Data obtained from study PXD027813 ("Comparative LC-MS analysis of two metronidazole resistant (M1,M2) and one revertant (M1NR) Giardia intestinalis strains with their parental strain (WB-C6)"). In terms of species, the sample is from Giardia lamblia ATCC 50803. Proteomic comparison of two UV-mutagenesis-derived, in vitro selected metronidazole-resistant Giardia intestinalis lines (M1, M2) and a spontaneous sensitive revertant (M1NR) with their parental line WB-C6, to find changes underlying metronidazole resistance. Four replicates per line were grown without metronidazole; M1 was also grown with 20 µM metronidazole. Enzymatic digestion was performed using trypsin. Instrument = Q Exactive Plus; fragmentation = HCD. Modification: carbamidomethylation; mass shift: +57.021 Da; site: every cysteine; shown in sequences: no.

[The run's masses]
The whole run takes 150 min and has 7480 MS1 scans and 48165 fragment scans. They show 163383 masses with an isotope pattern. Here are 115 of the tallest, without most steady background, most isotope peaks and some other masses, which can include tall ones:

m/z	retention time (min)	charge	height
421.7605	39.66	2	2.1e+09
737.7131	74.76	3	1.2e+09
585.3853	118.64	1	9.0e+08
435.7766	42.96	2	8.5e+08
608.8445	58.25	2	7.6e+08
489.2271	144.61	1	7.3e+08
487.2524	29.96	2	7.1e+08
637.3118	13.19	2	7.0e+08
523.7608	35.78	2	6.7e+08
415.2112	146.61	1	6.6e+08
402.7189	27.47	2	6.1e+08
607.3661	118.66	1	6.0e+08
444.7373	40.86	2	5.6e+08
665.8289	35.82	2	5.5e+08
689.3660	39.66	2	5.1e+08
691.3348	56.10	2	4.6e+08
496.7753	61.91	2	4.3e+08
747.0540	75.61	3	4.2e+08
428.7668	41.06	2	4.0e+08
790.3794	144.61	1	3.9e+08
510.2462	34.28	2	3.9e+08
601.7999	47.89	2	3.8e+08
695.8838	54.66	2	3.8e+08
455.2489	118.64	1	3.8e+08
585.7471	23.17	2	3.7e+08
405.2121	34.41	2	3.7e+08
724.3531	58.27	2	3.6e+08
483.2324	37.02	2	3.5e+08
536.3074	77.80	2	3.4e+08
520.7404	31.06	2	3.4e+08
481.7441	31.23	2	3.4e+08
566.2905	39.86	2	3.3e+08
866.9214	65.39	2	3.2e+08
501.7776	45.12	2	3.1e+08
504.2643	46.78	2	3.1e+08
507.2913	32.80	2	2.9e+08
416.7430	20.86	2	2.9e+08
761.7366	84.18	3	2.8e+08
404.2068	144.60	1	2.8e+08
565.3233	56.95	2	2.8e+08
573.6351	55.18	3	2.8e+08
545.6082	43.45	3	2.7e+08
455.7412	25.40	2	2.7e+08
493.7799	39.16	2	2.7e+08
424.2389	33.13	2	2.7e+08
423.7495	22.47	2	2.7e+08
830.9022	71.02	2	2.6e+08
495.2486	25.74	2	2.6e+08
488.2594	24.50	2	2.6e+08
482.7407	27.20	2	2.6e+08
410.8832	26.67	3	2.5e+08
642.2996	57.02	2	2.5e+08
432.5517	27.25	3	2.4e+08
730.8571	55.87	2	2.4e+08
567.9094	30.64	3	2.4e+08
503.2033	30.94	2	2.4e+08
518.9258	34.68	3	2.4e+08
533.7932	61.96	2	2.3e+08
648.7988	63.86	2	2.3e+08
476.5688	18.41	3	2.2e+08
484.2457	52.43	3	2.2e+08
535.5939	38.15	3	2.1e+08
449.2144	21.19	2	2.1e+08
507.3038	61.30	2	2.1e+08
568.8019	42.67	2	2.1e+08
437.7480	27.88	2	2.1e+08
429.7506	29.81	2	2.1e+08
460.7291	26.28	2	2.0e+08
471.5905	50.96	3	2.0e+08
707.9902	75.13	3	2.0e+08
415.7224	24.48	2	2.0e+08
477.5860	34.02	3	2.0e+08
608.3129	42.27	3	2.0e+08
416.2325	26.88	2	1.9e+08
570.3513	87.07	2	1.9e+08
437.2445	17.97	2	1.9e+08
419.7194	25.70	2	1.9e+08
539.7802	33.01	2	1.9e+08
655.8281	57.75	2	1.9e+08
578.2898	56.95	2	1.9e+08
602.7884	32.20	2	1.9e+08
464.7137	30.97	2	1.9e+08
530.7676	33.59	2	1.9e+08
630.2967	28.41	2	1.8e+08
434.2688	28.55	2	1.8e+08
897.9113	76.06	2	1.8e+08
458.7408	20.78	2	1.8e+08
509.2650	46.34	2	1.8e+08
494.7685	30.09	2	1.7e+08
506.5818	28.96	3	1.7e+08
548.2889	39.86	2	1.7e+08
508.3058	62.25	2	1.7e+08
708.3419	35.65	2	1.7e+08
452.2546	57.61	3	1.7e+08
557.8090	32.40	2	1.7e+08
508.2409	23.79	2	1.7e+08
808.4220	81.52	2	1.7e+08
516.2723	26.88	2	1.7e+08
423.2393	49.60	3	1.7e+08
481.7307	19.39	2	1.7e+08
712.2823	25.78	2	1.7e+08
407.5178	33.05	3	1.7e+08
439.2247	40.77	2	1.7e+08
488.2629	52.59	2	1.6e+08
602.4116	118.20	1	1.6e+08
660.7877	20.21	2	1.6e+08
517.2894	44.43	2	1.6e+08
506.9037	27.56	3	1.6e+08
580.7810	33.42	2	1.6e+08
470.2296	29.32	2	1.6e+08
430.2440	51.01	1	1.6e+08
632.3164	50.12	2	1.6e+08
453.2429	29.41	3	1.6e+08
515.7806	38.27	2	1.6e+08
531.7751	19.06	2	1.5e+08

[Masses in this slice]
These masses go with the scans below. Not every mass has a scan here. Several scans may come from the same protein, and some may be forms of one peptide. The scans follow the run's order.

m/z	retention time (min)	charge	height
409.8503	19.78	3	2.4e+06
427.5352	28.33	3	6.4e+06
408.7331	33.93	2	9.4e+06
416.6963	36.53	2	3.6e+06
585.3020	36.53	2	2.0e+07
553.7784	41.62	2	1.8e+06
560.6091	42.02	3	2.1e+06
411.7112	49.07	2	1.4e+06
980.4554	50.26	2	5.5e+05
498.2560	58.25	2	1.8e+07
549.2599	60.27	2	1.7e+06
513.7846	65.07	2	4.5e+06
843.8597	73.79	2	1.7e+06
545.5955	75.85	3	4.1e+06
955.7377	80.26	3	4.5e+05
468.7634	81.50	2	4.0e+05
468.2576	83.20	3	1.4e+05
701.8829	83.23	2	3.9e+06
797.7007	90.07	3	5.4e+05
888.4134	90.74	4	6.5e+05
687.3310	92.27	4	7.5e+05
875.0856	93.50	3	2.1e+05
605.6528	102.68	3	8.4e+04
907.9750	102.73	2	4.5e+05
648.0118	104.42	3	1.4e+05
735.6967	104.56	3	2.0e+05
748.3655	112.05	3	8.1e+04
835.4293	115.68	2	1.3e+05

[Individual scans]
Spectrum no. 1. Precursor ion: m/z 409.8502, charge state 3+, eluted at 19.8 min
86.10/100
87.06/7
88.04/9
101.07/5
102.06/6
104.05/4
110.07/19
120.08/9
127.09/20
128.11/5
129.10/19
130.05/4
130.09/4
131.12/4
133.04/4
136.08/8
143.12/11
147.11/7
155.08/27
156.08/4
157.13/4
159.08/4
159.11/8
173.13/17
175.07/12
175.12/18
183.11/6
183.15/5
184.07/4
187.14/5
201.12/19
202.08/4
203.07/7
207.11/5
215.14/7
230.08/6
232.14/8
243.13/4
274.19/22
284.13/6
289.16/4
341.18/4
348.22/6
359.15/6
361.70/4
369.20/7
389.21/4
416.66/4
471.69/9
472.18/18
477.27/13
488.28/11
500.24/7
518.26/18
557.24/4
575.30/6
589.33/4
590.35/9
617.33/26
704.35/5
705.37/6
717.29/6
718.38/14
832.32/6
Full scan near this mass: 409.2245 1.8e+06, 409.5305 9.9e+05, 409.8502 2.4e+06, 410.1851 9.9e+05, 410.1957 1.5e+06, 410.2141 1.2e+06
Annotated peaks:
175.12	y1
232.14	y2
369.20	y3
500.24	y4
717.29	y6
359.15	y6(2+)
832.32	y7
416.66	y7(2+)
155.08	b2
471.69	y8-18(2+)
127.09	a2
86.10	imm. L/I
88.04	imm. D
101.07	imm. Q
104.05	imm. M
110.07	imm. H
133.04	imm. C(cam)
Peptide call: GPIQDGCMHGR
Confidence: near certain
Protein: Phosphatidylinositol-4-phosphate 5-kinase (GL50803_007261, A8BGX7)

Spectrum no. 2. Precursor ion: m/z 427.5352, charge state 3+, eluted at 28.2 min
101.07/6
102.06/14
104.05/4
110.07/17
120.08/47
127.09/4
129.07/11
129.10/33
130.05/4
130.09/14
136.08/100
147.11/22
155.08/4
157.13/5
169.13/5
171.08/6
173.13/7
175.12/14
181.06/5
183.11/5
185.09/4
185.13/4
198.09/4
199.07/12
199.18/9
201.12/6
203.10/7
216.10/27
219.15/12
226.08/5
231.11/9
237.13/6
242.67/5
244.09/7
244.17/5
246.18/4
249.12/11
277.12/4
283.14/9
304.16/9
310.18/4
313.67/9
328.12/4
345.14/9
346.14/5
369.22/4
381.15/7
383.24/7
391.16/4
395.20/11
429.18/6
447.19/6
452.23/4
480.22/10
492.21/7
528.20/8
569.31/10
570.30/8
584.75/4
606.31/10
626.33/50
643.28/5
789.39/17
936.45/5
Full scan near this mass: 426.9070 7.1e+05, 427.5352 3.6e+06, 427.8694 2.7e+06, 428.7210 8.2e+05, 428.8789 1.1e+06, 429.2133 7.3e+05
Annotated peaks:
147.11	y1
246.18	y2
383.24	y3
569.31	y5
626.33	y6
313.67	y6(2+)
789.39	y7
395.20	y7(2+)
936.45	y8
216.10	b2
345.14	b3
492.21	b4
129.10	y1-18
130.09	y1-17
198.09	b2-18
199.07	b2-17
328.12	b3-17
226.08	int NE-18
237.13	int HV
244.09	int NE
249.12	int EF-28
277.12	int EF
381.15	int GGEH
391.16	int NEF
102.06	imm. E
110.07	imm. H
120.08	imm. F
136.08	imm. Y
Peptide call: TNEFYGGEHVK
Confidence: near certain
Protein: Serine peptidase (GL50803_0015871, A8B8G6)

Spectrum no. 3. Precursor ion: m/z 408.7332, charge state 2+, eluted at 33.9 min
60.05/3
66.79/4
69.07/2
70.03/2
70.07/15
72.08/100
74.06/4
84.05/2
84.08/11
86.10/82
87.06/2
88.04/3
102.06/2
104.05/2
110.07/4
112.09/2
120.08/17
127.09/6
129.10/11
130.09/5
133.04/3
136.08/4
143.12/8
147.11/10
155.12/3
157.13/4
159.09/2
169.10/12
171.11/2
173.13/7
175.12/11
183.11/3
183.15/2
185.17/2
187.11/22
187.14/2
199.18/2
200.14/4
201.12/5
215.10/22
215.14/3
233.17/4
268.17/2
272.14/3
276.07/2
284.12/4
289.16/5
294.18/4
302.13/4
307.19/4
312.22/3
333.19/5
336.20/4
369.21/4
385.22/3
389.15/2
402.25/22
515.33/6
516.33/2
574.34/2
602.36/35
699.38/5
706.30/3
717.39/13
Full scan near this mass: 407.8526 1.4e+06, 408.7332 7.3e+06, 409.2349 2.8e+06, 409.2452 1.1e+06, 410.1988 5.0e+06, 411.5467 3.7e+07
Annotated peaks:
175.12	y1
289.16	y2
402.25	y3
515.33	y4
602.36	y5
717.39	y6
215.10	b2
302.13	b3
272.14	y2-17
385.22	y3-17
699.38	y6-18
284.12	b3-18
187.11	a2
173.13	int SI-28
183.11	int SI-18
201.12	int SI
60.05	imm. S
72.08	imm. V
86.10	imm. L/I
87.06	imm. N
88.04	imm. D
112.09	imm. R-17
Peptide call: VDSILNR
Confidence: near certain
Protein: Serine peptidase (GL50803_0015871, A8B8G6)

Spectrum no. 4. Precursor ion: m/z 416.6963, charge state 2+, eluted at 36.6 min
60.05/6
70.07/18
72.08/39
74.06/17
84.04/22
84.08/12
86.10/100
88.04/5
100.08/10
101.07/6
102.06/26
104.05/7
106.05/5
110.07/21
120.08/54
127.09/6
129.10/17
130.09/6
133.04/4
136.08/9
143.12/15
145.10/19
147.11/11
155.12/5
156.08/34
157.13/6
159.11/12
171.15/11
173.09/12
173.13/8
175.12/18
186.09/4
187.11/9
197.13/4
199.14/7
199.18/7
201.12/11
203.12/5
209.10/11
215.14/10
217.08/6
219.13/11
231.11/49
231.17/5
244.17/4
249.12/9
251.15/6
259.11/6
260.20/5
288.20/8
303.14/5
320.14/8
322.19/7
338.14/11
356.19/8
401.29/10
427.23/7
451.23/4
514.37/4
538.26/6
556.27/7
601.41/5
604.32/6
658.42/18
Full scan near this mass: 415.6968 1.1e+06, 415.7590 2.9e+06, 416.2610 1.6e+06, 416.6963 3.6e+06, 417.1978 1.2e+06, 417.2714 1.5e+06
Annotated peaks:
106.05	y1
219.13	y2
356.19	y3
427.23	y4
556.27	y5
88.04	y1-18
201.12	y2-18
538.26	y5-18
259.11	b2-18
102.06	a1
249.12	a2
320.14	int EAH-18
322.19	int AHL
338.14	int EAH
451.23	int EAHL
60.05	imm. S
84.04	imm. E-18
86.10	imm. L/I
110.07	imm. H
120.08	imm. F
Peptide call: EFEAHLS
Confidence: very likely
Protein: Dpy-30 motif-containing protein (GL50803_009505, A8BNI7)

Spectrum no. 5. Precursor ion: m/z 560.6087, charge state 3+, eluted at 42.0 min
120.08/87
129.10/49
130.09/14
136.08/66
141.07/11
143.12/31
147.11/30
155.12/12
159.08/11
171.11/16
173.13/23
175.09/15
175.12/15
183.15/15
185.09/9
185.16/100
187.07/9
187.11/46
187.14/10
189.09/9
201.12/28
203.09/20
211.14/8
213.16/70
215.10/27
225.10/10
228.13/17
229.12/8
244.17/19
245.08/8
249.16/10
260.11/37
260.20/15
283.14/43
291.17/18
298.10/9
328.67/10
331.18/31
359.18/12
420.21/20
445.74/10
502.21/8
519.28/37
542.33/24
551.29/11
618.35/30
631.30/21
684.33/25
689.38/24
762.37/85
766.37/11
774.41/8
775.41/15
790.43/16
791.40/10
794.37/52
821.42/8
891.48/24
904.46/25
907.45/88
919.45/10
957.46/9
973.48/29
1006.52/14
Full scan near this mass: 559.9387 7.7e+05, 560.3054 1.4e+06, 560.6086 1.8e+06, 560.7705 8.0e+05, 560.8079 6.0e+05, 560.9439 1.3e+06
Annotated peaks:
147.11	y1
973.48	y8
684.33	y12(2+)
129.10	y1-18
130.09	y1-17
283.14	a2
120.08	imm. F
136.08	imm. Y
Peptide call: FYGISHPFQHTSEK with an M+2 precursor
Confidence: toss-up
Protein: Serine peptidase (GL50803_0015871, A8B8G6), if the peptide is right

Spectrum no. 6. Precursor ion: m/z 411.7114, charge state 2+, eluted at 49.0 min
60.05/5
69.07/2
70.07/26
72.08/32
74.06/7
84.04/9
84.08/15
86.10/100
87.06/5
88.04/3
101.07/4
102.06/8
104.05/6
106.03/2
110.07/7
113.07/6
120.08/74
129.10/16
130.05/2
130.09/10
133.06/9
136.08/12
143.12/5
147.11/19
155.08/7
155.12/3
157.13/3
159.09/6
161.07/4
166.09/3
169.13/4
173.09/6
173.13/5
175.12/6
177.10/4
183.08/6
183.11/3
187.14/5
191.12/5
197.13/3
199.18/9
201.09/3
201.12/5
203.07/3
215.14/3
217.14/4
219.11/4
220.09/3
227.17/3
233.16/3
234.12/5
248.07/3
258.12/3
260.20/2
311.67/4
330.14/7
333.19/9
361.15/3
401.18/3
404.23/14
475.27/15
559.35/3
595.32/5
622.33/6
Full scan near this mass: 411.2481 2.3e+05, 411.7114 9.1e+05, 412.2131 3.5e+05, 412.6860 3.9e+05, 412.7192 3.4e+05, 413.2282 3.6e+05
Annotated peaks:
147.11	y1
333.19	y2
404.23	y3
475.27	y4
622.33	y5
311.67	y5(2+)
201.09	b2
129.10	y1-18
130.09	y1-17
183.08	b2-18
330.14	b3-18
401.18	b4-18
102.06	a1
173.09	a2
84.04	imm. E-18
84.08	imm. K-17
120.08	imm. F
159.09	imm. W
Peptide call: EAFAAWK
Confidence: near certain
Protein: Uncharacterized protein (GL50803_007778, A8BSY2)

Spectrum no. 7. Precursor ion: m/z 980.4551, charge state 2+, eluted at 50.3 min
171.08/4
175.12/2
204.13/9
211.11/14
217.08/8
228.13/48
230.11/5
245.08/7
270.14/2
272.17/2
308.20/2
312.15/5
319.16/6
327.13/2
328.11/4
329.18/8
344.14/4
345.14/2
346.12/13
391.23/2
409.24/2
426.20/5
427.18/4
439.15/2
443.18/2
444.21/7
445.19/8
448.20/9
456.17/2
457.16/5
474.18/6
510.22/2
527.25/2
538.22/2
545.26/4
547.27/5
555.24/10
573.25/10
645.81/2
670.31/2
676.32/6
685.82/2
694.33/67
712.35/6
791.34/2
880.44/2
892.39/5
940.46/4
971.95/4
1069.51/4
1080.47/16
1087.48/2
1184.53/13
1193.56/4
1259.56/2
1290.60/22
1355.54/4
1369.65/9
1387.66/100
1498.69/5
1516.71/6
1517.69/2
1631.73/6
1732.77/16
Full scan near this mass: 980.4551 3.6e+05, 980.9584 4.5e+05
Annotated peaks:
204.13	y2
319.16	y3
448.20	y4
547.27	y5
676.32	y6
791.34	y7
892.39	y8
1080.47	y10
1193.56	y11
1290.60	y12
645.81	y12(2+)
1387.66	y13
694.33	y13(2+)
1516.71	y14
1631.73	y15
1732.77	y16
228.13	b2
329.18	b3
444.21	b4
573.25	b5
670.31	b6
880.44	b8
1369.65	y13-18
685.82	y13-17(2+)
1498.69	y14-18
211.11	b2-17
312.15	b3-17
426.20	b4-18
427.18	b4-17
555.24	b5-18
545.26	a5
971.95	parent-17(2+)
217.08	int TD
230.11	int QT
245.08	int DE
308.20	int PPL
327.13	int QTD-18
328.11	int TDE-18
344.14	int DEV
345.14	int QTD
346.12	int TDE
409.24	int PPLT
443.18	int TDEP
445.19	int TDEV
474.18	int QTDE
Peptide call: VQTDEPPLTSTDEVEDGK
Confidence: near certain
Protein: Nudix hydrolase (GL50803_0016623, A8BMV8)

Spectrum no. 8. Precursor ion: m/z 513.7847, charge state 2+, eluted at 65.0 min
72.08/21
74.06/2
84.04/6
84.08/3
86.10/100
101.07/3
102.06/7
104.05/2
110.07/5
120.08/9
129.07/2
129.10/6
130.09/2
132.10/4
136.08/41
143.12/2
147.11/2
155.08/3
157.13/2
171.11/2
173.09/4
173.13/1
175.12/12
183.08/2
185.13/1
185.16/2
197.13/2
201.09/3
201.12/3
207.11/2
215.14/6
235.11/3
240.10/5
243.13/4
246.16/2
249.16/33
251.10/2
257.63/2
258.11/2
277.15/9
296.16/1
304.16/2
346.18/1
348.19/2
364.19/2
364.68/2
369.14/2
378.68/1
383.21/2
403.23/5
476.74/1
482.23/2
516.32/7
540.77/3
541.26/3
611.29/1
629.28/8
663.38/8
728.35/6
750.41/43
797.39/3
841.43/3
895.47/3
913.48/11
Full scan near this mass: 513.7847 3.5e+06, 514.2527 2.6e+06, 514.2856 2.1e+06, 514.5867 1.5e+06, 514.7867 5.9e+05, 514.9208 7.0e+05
Annotated peaks:
175.12	y1
304.16	y2
403.23	y3
516.32	y4
663.38	y5
750.41	y6
913.48	y7
277.15	b2
364.19	b3
895.47	y7-18
346.18	b3-18
249.16	a2
207.11	int SF-28
235.11	int SF
251.10	int YS
348.19	int SFI
72.08	imm. V
84.04	imm. E-18
86.10	imm. L/I
102.06	imm. E
120.08	imm. F
136.08	imm. Y
Peptide call: IYSFIVER
Confidence: near certain
Protein: Serine peptidase (GL50803_0015871, A8B8G6)
Further peaks fit a co-eluting peptide: EALEQELVDMHAR, charge 3, m/z 514.25; its peaks: b2 201.09, y2 246.16, y3 383.21, y5 629.28, y6 728.35, y7 841.43

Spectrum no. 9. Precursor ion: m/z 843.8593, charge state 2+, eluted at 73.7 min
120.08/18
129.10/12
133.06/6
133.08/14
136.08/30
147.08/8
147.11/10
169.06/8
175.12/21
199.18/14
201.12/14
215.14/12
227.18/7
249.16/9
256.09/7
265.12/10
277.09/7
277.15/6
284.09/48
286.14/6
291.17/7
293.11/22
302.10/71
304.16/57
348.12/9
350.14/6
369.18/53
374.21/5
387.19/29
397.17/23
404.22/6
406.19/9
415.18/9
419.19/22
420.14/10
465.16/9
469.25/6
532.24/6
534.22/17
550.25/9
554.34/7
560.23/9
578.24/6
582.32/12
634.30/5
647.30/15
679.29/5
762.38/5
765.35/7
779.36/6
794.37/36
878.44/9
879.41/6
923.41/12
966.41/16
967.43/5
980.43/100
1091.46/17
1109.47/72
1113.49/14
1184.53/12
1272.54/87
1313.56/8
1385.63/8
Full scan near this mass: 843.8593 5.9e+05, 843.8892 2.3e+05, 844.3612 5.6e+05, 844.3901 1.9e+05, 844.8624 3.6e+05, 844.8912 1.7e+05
Annotated peaks:
175.12	y1
304.16	y2
419.19	y3
534.22	y4
647.30	y5
794.37	y6
923.41	y7
980.43	y8
1109.47	y9
1272.54	y10
1385.63	y11
302.10	b3
415.18	b4
1091.46	y9-18
169.06	b2-18
284.09	b3-18
397.17	b4-18
560.23	b5-18
387.19	a4
249.16	int IY-28
265.12	int YE-28
277.15	int IY
286.14	int GDI
293.11	int YE
350.14	int YEG
406.19	int IYE
120.08	imm. F
136.08	imm. Y
Peptide call: EGDIYEGEFLDDER
Confidence: near certain
Protein: Phosphatidylinositol-4-phosphate 5-kinase (GL50803_007261, A8BGX7)

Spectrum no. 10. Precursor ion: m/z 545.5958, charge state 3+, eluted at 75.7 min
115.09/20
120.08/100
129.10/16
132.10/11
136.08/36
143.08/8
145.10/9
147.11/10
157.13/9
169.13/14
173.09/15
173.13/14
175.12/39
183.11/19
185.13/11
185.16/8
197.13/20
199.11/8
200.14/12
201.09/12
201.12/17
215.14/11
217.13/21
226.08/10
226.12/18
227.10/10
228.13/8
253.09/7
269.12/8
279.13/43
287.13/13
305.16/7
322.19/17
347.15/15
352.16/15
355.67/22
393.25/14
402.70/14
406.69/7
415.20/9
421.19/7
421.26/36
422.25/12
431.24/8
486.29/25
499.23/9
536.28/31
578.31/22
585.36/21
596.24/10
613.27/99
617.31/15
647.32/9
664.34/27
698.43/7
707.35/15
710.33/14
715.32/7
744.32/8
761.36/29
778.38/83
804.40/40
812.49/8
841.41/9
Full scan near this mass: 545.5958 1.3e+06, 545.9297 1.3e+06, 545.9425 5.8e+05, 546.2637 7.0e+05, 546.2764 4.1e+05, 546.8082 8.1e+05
Annotated peaks:
175.12	y1
322.19	y2
421.26	y3
536.28	y4
664.34	y5
778.38	y6
352.16	b3
499.23	b4
613.27	b5
710.33	b6
355.67	b6(2+)
305.16	y2-17
647.32	y5-17
761.36	y6-17
596.24	b5-17
347.15	b6-17(2+)
253.09	int DH
120.08	imm. F
Peptide call: VDHFNPFNQDVFR
Confidence: near certain
Protein: Serine peptidase (GL50803_0015871, A8B8G6)

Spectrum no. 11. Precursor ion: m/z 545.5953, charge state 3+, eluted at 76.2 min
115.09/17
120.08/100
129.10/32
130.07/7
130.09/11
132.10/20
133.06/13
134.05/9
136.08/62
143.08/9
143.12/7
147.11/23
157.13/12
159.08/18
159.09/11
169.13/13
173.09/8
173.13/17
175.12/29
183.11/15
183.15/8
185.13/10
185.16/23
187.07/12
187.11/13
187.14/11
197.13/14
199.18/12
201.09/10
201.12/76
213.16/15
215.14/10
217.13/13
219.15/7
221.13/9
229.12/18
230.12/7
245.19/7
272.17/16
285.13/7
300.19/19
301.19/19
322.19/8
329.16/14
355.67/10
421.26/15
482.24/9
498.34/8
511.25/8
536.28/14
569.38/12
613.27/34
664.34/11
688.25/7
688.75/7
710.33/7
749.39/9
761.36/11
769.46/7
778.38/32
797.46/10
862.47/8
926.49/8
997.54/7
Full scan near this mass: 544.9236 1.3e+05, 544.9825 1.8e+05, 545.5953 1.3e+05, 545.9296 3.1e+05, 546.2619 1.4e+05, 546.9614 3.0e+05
Same precursor as scan 10. Shared peaks include scan 10's b6, b6(2+), y1, y2, y3, y4, y5 and y6.
Annotated peaks:
175.12	y1
322.19	y2
421.26	y3
536.28	y4
664.34	y5
778.38	y6
613.27	b5
710.33	b6
355.67	b6(2+)
761.36	y6-17
187.11	a2
120.08	imm. F
Peptide call: VDHFNPFNQDVFR
Confidence: near certain
Protein: Serine peptidase (GL50803_0015871, A8B8G6)

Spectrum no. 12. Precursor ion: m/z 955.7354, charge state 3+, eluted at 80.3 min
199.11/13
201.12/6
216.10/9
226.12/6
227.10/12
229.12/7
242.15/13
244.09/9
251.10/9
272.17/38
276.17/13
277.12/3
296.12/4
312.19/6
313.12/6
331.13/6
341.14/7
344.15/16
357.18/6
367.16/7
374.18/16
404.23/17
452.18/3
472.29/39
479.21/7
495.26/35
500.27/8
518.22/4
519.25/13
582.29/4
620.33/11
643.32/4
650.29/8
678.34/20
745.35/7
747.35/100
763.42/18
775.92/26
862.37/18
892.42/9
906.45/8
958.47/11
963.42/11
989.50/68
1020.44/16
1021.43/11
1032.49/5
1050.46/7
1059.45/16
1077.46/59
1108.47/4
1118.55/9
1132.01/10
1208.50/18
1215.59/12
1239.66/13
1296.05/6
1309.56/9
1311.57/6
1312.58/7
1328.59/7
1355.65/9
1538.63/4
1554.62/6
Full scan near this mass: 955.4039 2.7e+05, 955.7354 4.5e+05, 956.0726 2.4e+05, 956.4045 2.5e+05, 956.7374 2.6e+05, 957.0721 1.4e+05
Annotated peaks:
276.17	y2
404.23	y3
519.25	y4
650.29	y5
747.35	y6
374.18	y6(2+)
862.37	y7
963.42	y8
1020.44	y9
1077.46	y10
1208.50	y11
1309.56	y12
1538.63	y14
242.15	b2
357.18	b3
1050.46	b10
1059.45	y10-18
582.29	b6-18
745.35	b7-18
216.10	int GGT
244.09	int QD
277.12	int FE
313.12	int NDT-18
331.13	int NDT
479.21	int SVYE
Peptide call: LQDGSVYEGTFENDTMGGTDPMDQTR with an M+1 precursor
Confidence: toss-up
Other possibilities: LQDGSVYEGTFEN(deam)DTMGGTDPMDQTR - toss-up
The 1 Da shift has two readings: isotope or deamidation.
Protein: Phosphatidylinositol-4-phosphate 5-kinase (GL50803_007261, A8BGX7)

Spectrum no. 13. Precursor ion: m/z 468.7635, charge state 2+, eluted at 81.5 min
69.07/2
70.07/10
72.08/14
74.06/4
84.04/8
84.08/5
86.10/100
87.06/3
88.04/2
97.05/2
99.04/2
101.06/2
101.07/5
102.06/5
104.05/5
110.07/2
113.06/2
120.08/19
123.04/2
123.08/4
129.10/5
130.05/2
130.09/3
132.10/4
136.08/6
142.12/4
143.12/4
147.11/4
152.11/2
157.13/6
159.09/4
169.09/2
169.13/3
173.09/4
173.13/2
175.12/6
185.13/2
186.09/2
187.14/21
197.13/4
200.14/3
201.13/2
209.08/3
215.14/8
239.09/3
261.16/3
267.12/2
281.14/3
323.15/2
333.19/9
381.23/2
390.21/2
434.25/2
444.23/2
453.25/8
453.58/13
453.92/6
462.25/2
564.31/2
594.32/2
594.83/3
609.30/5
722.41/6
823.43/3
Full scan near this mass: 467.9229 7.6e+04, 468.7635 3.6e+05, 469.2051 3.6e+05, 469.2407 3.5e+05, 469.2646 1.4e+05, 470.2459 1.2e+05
Annotated peaks:
147.11	y1
333.19	y2
609.30	y4
823.43	y6
215.14	b2
129.10	y1-18
130.09	y1-17
197.13	b2-18
187.14	a2
261.16	int IF
74.06	imm. T
84.04	imm. E-18
84.08	imm. K-17
86.10	imm. L/I
102.06	imm. E
120.08	imm. F
159.09	imm. W
Peptide call: LTIFEWK
Confidence: long shot
Other possibilities: ITIFEWK - long shot
The sequence fits with Ile and with Leu.
Protein: Uncharacterized protein (GL50803_0017577, A8BA94), if the peptide is right

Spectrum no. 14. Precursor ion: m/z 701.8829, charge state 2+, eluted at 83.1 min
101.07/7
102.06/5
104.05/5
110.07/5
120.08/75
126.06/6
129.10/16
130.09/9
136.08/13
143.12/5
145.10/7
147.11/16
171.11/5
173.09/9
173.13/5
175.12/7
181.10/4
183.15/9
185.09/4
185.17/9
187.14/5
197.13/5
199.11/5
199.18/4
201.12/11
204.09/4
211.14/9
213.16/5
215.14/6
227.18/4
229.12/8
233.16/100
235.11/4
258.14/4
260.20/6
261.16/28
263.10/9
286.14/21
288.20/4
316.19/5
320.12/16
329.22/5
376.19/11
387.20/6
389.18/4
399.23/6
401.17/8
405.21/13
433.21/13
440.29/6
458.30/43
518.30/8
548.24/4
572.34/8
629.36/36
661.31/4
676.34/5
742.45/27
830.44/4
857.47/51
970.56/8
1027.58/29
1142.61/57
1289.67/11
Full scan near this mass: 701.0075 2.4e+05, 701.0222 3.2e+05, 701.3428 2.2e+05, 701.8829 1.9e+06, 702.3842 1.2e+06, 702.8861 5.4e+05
Annotated peaks:
147.11	y1
260.20	y2
458.30	y4
572.34	y5
629.36	y6
742.45	y7
857.47	y8
970.56	y9
1027.58	y10
1142.61	y11
1289.67	y12
261.16	b2
376.19	b3
433.21	b4
661.31	b6
129.10	y1-18
130.09	y1-17
440.29	y4-18
233.16	a2
405.21	a4
143.12	int GL-28
171.11	int GL
181.10	int PT-18
187.14	int TI-28
197.13	int TI-18
199.11	int PT
201.12	int LD-28
215.14	int TI
229.12	int LD
235.11	int FD-28
263.10	int FD
286.14	int DGL
320.12	int FDG
399.23	int GLDL
401.17	int DGLD
120.08	imm. F
Peptide call: IFDGLDLGNPTIK
Confidence: near certain
Protein: Serine peptidase (GL50803_0015871, A8B8G6)

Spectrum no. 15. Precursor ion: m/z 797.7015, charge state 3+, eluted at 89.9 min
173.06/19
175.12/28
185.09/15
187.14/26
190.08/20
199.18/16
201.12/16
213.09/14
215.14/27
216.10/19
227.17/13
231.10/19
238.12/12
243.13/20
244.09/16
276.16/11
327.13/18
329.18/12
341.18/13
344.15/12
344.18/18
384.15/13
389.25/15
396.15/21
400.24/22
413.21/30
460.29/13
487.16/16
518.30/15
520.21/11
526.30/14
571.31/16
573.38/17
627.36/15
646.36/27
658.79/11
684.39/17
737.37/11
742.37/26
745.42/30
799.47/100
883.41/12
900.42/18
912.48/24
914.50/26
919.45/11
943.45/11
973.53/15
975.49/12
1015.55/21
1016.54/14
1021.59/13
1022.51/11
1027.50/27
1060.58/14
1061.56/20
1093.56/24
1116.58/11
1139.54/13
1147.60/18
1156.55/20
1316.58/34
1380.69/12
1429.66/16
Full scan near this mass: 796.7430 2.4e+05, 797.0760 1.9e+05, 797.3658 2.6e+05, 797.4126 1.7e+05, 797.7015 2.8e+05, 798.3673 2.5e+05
Annotated peaks:
413.21	y3
526.30	y4
742.37	y6
912.48	y8
1027.50	y9
1156.55	y10
1316.58	y11
658.79	y11(2+)
1429.66	y12
231.10	b2
213.09	b2-18
327.13	b3-18
487.16	b4-18
344.18	int LTE
Peptide call: ETNCLTELLCEDGIDTIHEK with an M+1 precursor
Confidence: near certain
Protein: Uncharacterized protein (GL50803_0017577, A8BA94)

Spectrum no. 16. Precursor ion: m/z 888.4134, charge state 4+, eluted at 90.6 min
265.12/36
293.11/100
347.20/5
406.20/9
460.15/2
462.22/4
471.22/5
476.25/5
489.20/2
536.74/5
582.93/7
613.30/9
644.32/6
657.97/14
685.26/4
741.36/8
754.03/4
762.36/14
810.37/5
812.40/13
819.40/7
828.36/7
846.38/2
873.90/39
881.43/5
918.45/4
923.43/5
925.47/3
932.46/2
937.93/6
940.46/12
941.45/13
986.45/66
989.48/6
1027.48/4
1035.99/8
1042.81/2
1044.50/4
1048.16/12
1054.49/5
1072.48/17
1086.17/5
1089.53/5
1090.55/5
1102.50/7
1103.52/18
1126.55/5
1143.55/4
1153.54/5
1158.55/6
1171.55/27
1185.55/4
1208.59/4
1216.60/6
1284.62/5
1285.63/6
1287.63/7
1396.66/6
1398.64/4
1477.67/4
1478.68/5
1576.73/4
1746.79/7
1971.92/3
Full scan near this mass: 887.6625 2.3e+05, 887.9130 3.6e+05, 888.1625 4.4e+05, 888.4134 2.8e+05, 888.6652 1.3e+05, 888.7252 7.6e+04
Annotated peaks:
347.20	y3
476.25	y4
613.30	y5
741.36	y6
812.40	y7
940.46	y8
1103.52	y9
1216.60	y10
1287.63	y11
644.32	y11(2+)
1746.79	y15
873.90	y15(2+)
582.93	y15(3+)
937.93	y17(2+)
986.45	y18(2+)
657.97	y18(3+)
1035.99	y19(2+)
1208.59	y22(2+)
1048.16	y28(3+)
293.11	b2
406.20	b3
1477.67	b12
1576.73	b13
923.43	y8-17
462.22	y8-17(2+)
1027.48	y19-17(2+)
265.12	a2
460.15	int PCSD
489.20	int PEFD
Peptide call: YEIPEFDTHTLMVPGAPCSDALYQAQHEATR with an M+3 precursor
Confidence: near certain
Protein: Serine peptidase (GL50803_0015871, A8B8G6)

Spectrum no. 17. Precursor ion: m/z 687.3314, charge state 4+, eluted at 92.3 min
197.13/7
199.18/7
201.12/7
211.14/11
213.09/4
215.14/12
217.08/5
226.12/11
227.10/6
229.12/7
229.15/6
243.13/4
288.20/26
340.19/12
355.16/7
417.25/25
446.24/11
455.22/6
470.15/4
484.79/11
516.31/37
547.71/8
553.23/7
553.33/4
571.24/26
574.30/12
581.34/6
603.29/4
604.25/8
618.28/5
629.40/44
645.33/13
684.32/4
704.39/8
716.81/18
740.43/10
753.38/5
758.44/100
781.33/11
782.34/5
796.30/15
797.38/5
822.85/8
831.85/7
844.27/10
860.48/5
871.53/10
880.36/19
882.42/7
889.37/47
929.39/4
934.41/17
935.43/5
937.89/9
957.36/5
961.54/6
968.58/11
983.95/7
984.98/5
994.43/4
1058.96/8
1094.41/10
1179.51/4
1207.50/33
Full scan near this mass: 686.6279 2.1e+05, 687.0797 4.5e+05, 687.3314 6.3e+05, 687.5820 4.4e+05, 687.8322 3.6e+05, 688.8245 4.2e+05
Annotated peaks:
288.20	y2
417.25	y3
516.31	y4
629.40	y5
758.44	y6
871.53	y7
968.58	y8
484.79	y8(2+)
470.15	b4
844.27	b7
957.36	b8
1094.41	b9
547.71	b9(2+)
1207.50	b10
716.81	b12(2+)
781.33	b13(2+)
831.85	b14(2+)
889.37	b15(2+)
937.89	b16(2+)
994.43	b17(2+)
1058.96	b18(2+)
740.43	y6-18
822.85	b14-18(2+)
880.36	b15-18(2+)
929.39	b16-17(2+)
1179.51	a10
201.12	int DL-28
211.14	int LP
213.09	int DP
215.14	int IE-28
217.08	int TD
226.12	int PQ
229.12	int DL
243.13	int IE
340.19	int PIE
455.22	int DPIE
571.24	int PQETD
Peptide call: DCGHCVDLHLPQETDPIELVELR with an M+1 precursor
Confidence: near certain
Protein: Serine peptidase (GL50803_0015871, A8B8G6)

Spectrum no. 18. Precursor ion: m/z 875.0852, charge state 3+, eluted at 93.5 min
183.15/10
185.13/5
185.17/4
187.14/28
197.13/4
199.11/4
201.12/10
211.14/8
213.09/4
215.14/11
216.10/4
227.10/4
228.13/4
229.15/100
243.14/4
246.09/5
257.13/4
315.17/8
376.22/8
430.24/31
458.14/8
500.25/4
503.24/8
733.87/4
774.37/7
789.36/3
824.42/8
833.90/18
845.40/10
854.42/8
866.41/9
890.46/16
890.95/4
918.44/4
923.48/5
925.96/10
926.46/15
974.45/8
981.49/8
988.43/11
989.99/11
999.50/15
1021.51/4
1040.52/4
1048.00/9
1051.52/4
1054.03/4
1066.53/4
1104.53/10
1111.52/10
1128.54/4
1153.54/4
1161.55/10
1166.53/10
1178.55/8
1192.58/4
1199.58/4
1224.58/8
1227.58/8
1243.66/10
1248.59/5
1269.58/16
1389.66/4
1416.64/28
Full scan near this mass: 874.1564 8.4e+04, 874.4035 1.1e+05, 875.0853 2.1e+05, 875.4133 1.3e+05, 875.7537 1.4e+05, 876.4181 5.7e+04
Annotated peaks:
430.24	y4
774.37	y8
845.40	y9
974.45	y10
1111.52	y11
1224.58	y12
733.87	y14(2+)
833.90	y16(2+)
890.46	y17(2+)
925.96	y18(2+)
989.99	y19(2+)
1104.53	y21(2+)
1161.55	y22(2+)
981.49	y19-17(2+)
926.46	y18(2+) isotope
Peptide call: AVMNNDQALAEELLHEAGATDPTGR
Confidence: near certain
Protein: Ankyrin repeat protein 1 (GL50803_007373, A0A644EZ30)

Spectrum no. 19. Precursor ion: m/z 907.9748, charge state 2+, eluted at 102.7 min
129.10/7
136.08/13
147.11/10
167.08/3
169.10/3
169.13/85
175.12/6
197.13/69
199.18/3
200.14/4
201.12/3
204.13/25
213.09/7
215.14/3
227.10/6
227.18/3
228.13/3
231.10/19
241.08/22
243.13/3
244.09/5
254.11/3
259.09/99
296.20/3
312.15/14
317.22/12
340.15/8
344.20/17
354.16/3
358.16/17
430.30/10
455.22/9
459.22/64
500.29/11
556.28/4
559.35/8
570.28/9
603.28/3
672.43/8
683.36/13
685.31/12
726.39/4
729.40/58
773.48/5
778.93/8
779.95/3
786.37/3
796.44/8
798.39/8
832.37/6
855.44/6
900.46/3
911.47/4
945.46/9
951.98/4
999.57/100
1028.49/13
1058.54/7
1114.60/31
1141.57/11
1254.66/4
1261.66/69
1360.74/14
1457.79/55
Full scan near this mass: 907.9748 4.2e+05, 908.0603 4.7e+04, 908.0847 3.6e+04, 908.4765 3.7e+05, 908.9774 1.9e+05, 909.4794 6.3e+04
Annotated peaks:
147.11	y1
204.13	y2
317.22	y3
430.30	y4
559.35	y5
672.43	y6
773.48	y7
999.57	y9
500.29	y9(2+)
1114.60	y10
1261.66	y11
1360.74	y12
1457.79	y13
729.40	y13(2+)
778.93	y14(2+)
259.09	b2
358.16	b3
455.22	b4
129.10	y1-18
241.08	b2-18
340.15	b3-18
231.10	a2
169.13	int VP-28
197.13	int VP
199.18	int II-28
213.09	int DP
215.14	int TL
227.10	int PE
227.18	int II
243.13	int LE
296.20	int VPV
344.20	int PVF
459.22	int PVFD
556.28	int PVFDP
570.28	int PETLE
683.36	int PETLEI
Peptide call: EEVPVFDPETLEIIGK
Confidence: near certain
Protein: Nudix hydrolase (GL50803_0016623, A8BMV8)

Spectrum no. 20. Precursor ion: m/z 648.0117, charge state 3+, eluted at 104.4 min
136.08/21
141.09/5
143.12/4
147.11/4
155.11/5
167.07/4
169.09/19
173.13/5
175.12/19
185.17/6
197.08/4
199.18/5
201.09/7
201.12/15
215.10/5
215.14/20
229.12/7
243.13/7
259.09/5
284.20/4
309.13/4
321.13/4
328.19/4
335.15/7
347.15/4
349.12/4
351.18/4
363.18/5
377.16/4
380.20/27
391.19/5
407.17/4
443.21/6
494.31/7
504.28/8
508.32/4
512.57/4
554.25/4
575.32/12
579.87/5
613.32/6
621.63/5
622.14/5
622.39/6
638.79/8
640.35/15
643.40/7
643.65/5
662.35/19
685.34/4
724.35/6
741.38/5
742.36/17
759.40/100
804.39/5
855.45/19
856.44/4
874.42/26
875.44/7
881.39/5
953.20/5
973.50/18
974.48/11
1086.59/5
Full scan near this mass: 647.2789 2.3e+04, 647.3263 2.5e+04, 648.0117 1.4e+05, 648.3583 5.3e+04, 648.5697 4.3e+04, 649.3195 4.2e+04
Annotated peaks:
175.12	y1
391.19	y3
504.28	y4
575.32	y5
662.35	y6
759.40	y7
380.20	y7(2+)
874.42	y8
973.50	y9
243.13	b2
443.21	b4
685.34	b6
742.36	b7
855.45	b8
741.38	y7-18
554.25	b5-18
724.35	b7-18
215.14	a2
173.13	int LS-28
201.09	int AE
201.12	int LS
215.10	int VD
259.09	int EE
284.20	int IGL
328.19	int IVD
Peptide call: ELAEEIGLIVDPSALSER with an M+1 precursor
Confidence: near certain
Protein: Nudix hydrolase (GL50803_0016623, A8BMV8)

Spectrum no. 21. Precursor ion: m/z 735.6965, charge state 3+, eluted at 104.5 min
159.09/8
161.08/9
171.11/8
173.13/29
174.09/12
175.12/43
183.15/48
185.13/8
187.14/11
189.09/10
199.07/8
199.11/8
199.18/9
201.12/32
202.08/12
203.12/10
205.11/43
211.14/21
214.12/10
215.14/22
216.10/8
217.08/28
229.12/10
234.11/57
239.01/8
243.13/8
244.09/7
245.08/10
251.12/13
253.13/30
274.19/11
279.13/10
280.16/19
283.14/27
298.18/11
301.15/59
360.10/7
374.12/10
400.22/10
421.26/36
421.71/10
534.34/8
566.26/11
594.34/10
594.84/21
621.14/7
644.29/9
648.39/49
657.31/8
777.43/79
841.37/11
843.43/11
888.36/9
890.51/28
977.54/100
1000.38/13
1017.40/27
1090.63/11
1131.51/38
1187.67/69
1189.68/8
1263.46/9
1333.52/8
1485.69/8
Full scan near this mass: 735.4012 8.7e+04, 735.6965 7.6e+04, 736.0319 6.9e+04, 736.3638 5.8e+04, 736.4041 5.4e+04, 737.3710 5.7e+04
Annotated peaks:
175.12	y1
274.19	y2
421.26	y3
534.34	y4
648.39	y5
777.43	y6
890.51	y7
977.54	y8
1090.63	y9
1187.67	y10
594.34	y10(2+)
202.08	b2
301.15	b3
400.22	b4
644.29	b6
888.36	b8
1017.40	b9
283.14	b3-18
1000.38	b9-17
174.09	a2
173.13	int LS-28
183.15	int PL-28
201.12	int LS
211.14	int PL
215.14	int LE-28
216.10	int EN-28
217.08	int DE-28
243.13	int LE
244.09	int EN
245.08	int DE
280.16	int PLS-18
298.18	int PLS
360.10	int DED
374.12	int EDE
594.84	y10(2+) isotope
Peptide call: NSVVDEDEEPLSLENIFVR with an M+1 precursor
Confidence: near certain
Protein: Uncharacterized protein (GL50803_0017577, A8BA94)

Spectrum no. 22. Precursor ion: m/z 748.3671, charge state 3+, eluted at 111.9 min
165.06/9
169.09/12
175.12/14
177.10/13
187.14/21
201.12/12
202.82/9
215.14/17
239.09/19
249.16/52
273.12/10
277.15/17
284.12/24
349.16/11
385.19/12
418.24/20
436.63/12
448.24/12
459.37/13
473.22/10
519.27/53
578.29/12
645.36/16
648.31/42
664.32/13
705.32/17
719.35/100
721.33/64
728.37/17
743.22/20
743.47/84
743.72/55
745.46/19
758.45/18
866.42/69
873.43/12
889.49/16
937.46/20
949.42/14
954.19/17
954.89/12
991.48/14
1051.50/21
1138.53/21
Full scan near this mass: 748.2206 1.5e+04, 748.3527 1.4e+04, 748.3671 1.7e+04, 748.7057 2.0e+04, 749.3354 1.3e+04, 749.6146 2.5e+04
Annotated peaks:
175.12	y1
448.24	y3
519.27	y4
648.31	y5
719.35	y6
866.42	y7
937.46	y8
1051.50	y9
1138.53	y10
277.15	b2
578.29	b5
991.48	b9
249.16	a2
187.14	int LT-28
201.12	int LS
215.14	int LT
273.12	int SNA
Peptide call: YLTEAVGEQLSNAFAEAICR with an M+1 precursor
Confidence: near certain
Protein: Dpy-30 motif-containing protein (GL50803_009505, A8BNI7)

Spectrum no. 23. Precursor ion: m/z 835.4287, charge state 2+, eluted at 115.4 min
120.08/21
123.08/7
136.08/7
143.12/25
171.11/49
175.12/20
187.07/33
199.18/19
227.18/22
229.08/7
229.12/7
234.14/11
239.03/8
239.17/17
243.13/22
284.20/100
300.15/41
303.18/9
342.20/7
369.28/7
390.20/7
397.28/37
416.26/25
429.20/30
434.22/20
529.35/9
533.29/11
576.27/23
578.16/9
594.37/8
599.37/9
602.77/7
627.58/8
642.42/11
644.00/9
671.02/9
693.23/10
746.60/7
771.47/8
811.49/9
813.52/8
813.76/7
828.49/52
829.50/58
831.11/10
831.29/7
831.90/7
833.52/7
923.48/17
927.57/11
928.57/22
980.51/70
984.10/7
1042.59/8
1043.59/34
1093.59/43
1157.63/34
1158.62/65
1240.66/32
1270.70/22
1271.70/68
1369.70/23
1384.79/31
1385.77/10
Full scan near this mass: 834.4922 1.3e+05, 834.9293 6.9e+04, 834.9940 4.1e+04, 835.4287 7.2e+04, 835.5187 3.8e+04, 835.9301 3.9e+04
Annotated peaks:
234.14	y2
434.22	y4
533.29	y5
923.48	y8
980.51	y9
1093.59	y10
1240.66	y11
1369.70	y12
187.07	b2
300.15	b3
429.20	b4
576.27	b5
342.20	int LVE
390.20	int IEF
120.08	imm. F
136.08	imm. Y
Peptide call: DAIEFIGNYLVEASK with an M+1 precursor
Confidence: near certain
Protein: Dpy-30 motif-containing protein (GL50803_009505, A8BNI7)

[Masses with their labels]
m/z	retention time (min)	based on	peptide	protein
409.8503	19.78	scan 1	GPIQDGCMHGR	Phosphatidylinositol-4-phosphate 5-kinase (A8BGX7)
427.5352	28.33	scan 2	TNEFYGGEHVK	Serine peptidase (A8B8G6)
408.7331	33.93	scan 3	VDSILNR	Serine peptidase (A8B8G6)
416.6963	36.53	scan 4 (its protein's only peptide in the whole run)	EFEAHLS	Dpy-30 motif-containing protein (A8BNI7) (rests on one peptide)
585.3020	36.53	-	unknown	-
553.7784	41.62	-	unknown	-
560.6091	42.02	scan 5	FYGISHPFQHTSEK with an M+2 precursor (only a guess)	Serine peptidase (A8B8G6), if the peptide is right
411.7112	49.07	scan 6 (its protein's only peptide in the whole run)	EAFAAWK	Uncharacterized protein (A8BSY2) (rests on one peptide)
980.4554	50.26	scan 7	VQTDEPPLTSTDEVEDGK	Nudix hydrolase (A8BMV8)
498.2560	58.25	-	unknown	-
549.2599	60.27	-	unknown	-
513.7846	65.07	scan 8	IYSFIVER	Serine peptidase (A8B8G6)
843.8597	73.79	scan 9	EGDIYEGEFLDDER	Phosphatidylinositol-4-phosphate 5-kinase (A8BGX7)
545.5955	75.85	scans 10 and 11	VDHFNPFNQDVFR	Serine peptidase (A8B8G6)
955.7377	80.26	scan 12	LQDGSVYEGTFENDTMGGTDPMDQTR with an M+1 precursor (uncertain)	Phosphatidylinositol-4-phosphate 5-kinase (A8BGX7)
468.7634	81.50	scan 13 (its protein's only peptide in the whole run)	LTIFEWK (only a guess)	Uncharacterized protein (A8BA94), if the peptide is right (rests on one peptide)
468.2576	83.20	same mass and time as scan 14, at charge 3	IFDGLDLGNPTIK	Serine peptidase (A8B8G6)
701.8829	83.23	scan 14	IFDGLDLGNPTIK	Serine peptidase (A8B8G6)
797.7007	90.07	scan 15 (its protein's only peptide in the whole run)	ETNCLTELLCEDGIDTIHEK with an M+1 precursor	Uncharacterized protein (A8BA94) (rests on one peptide)
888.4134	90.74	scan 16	YEIPEFDTHTLMVPGAPCSDALYQAQHEATR with an M+3 precursor	Serine peptidase (A8B8G6)
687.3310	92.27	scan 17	DCGHCVDLHLPQETDPIELVELR with an M+1 precursor	Serine peptidase (A8B8G6)
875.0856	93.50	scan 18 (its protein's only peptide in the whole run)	AVMNNDQALAEELLHEAGATDPTGR	Ankyrin repeat protein 1 (A0A644EZ30) (rests on one peptide)
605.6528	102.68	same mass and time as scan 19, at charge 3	EEVPVFDPETLEIIGK	Nudix hydrolase (A8BMV8)
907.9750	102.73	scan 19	EEVPVFDPETLEIIGK	Nudix hydrolase (A8BMV8)
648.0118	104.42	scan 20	ELAEEIGLIVDPSALSER with an M+1 precursor	Nudix hydrolase (A8BMV8)
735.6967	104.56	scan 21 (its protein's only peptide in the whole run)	NSVVDEDEEPLSLENIFVR with an M+1 precursor	Uncharacterized protein (A8BA94) (rests on one peptide)
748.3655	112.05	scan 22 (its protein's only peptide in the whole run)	YLTEAVGEQLSNAFAEAICR with an M+1 precursor	Dpy-30 motif-containing protein (A8BNI7) (rests on one peptide)
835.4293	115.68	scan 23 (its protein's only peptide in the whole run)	DAIEFIGNYLVEASK with an M+1 precursor	Dpy-30 motif-containing protein (A8BNI7) (rests on one peptide)

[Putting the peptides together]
- Scans 1, 9 and 12: 3 peptides of Phosphatidylinositol-4-phosphate 5-kinase (GL50803_007261, A8BGX7). These scans cover residues 7-17, 116-129 and 167-192 of its 378 residues.
- Scans 2, 3, 8, 10, 11, 14, 16 and 17: 7 peptides of Serine peptidase (GL50803_0015871, A8B8G6). These scans cover residues 33-45, 206-236, 368-391, 428-450 and 453-467 of its 469 residues. Scan 5 may belong here too.
- Scans 4, 22 and 23: 3 peptides of Dpy-30 motif-containing protein (GL50803_009505, A8BNI7). These scans cover residues 12-31 and 35-56 of its 56 residues.
- Scans 7, 19 and 20: 3 peptides of Nudix hydrolase (GL50803_0016623, A8BMV8). These scans cover residues 4-19, 82-99 and 120-137 of its 168 residues.
- Scans 15 and 21: 2 peptides of Uncharacterized protein (GL50803_0017577, A8BA94). These scans cover residues 888-926 of its 1076 residues. Scan 13 may belong here too.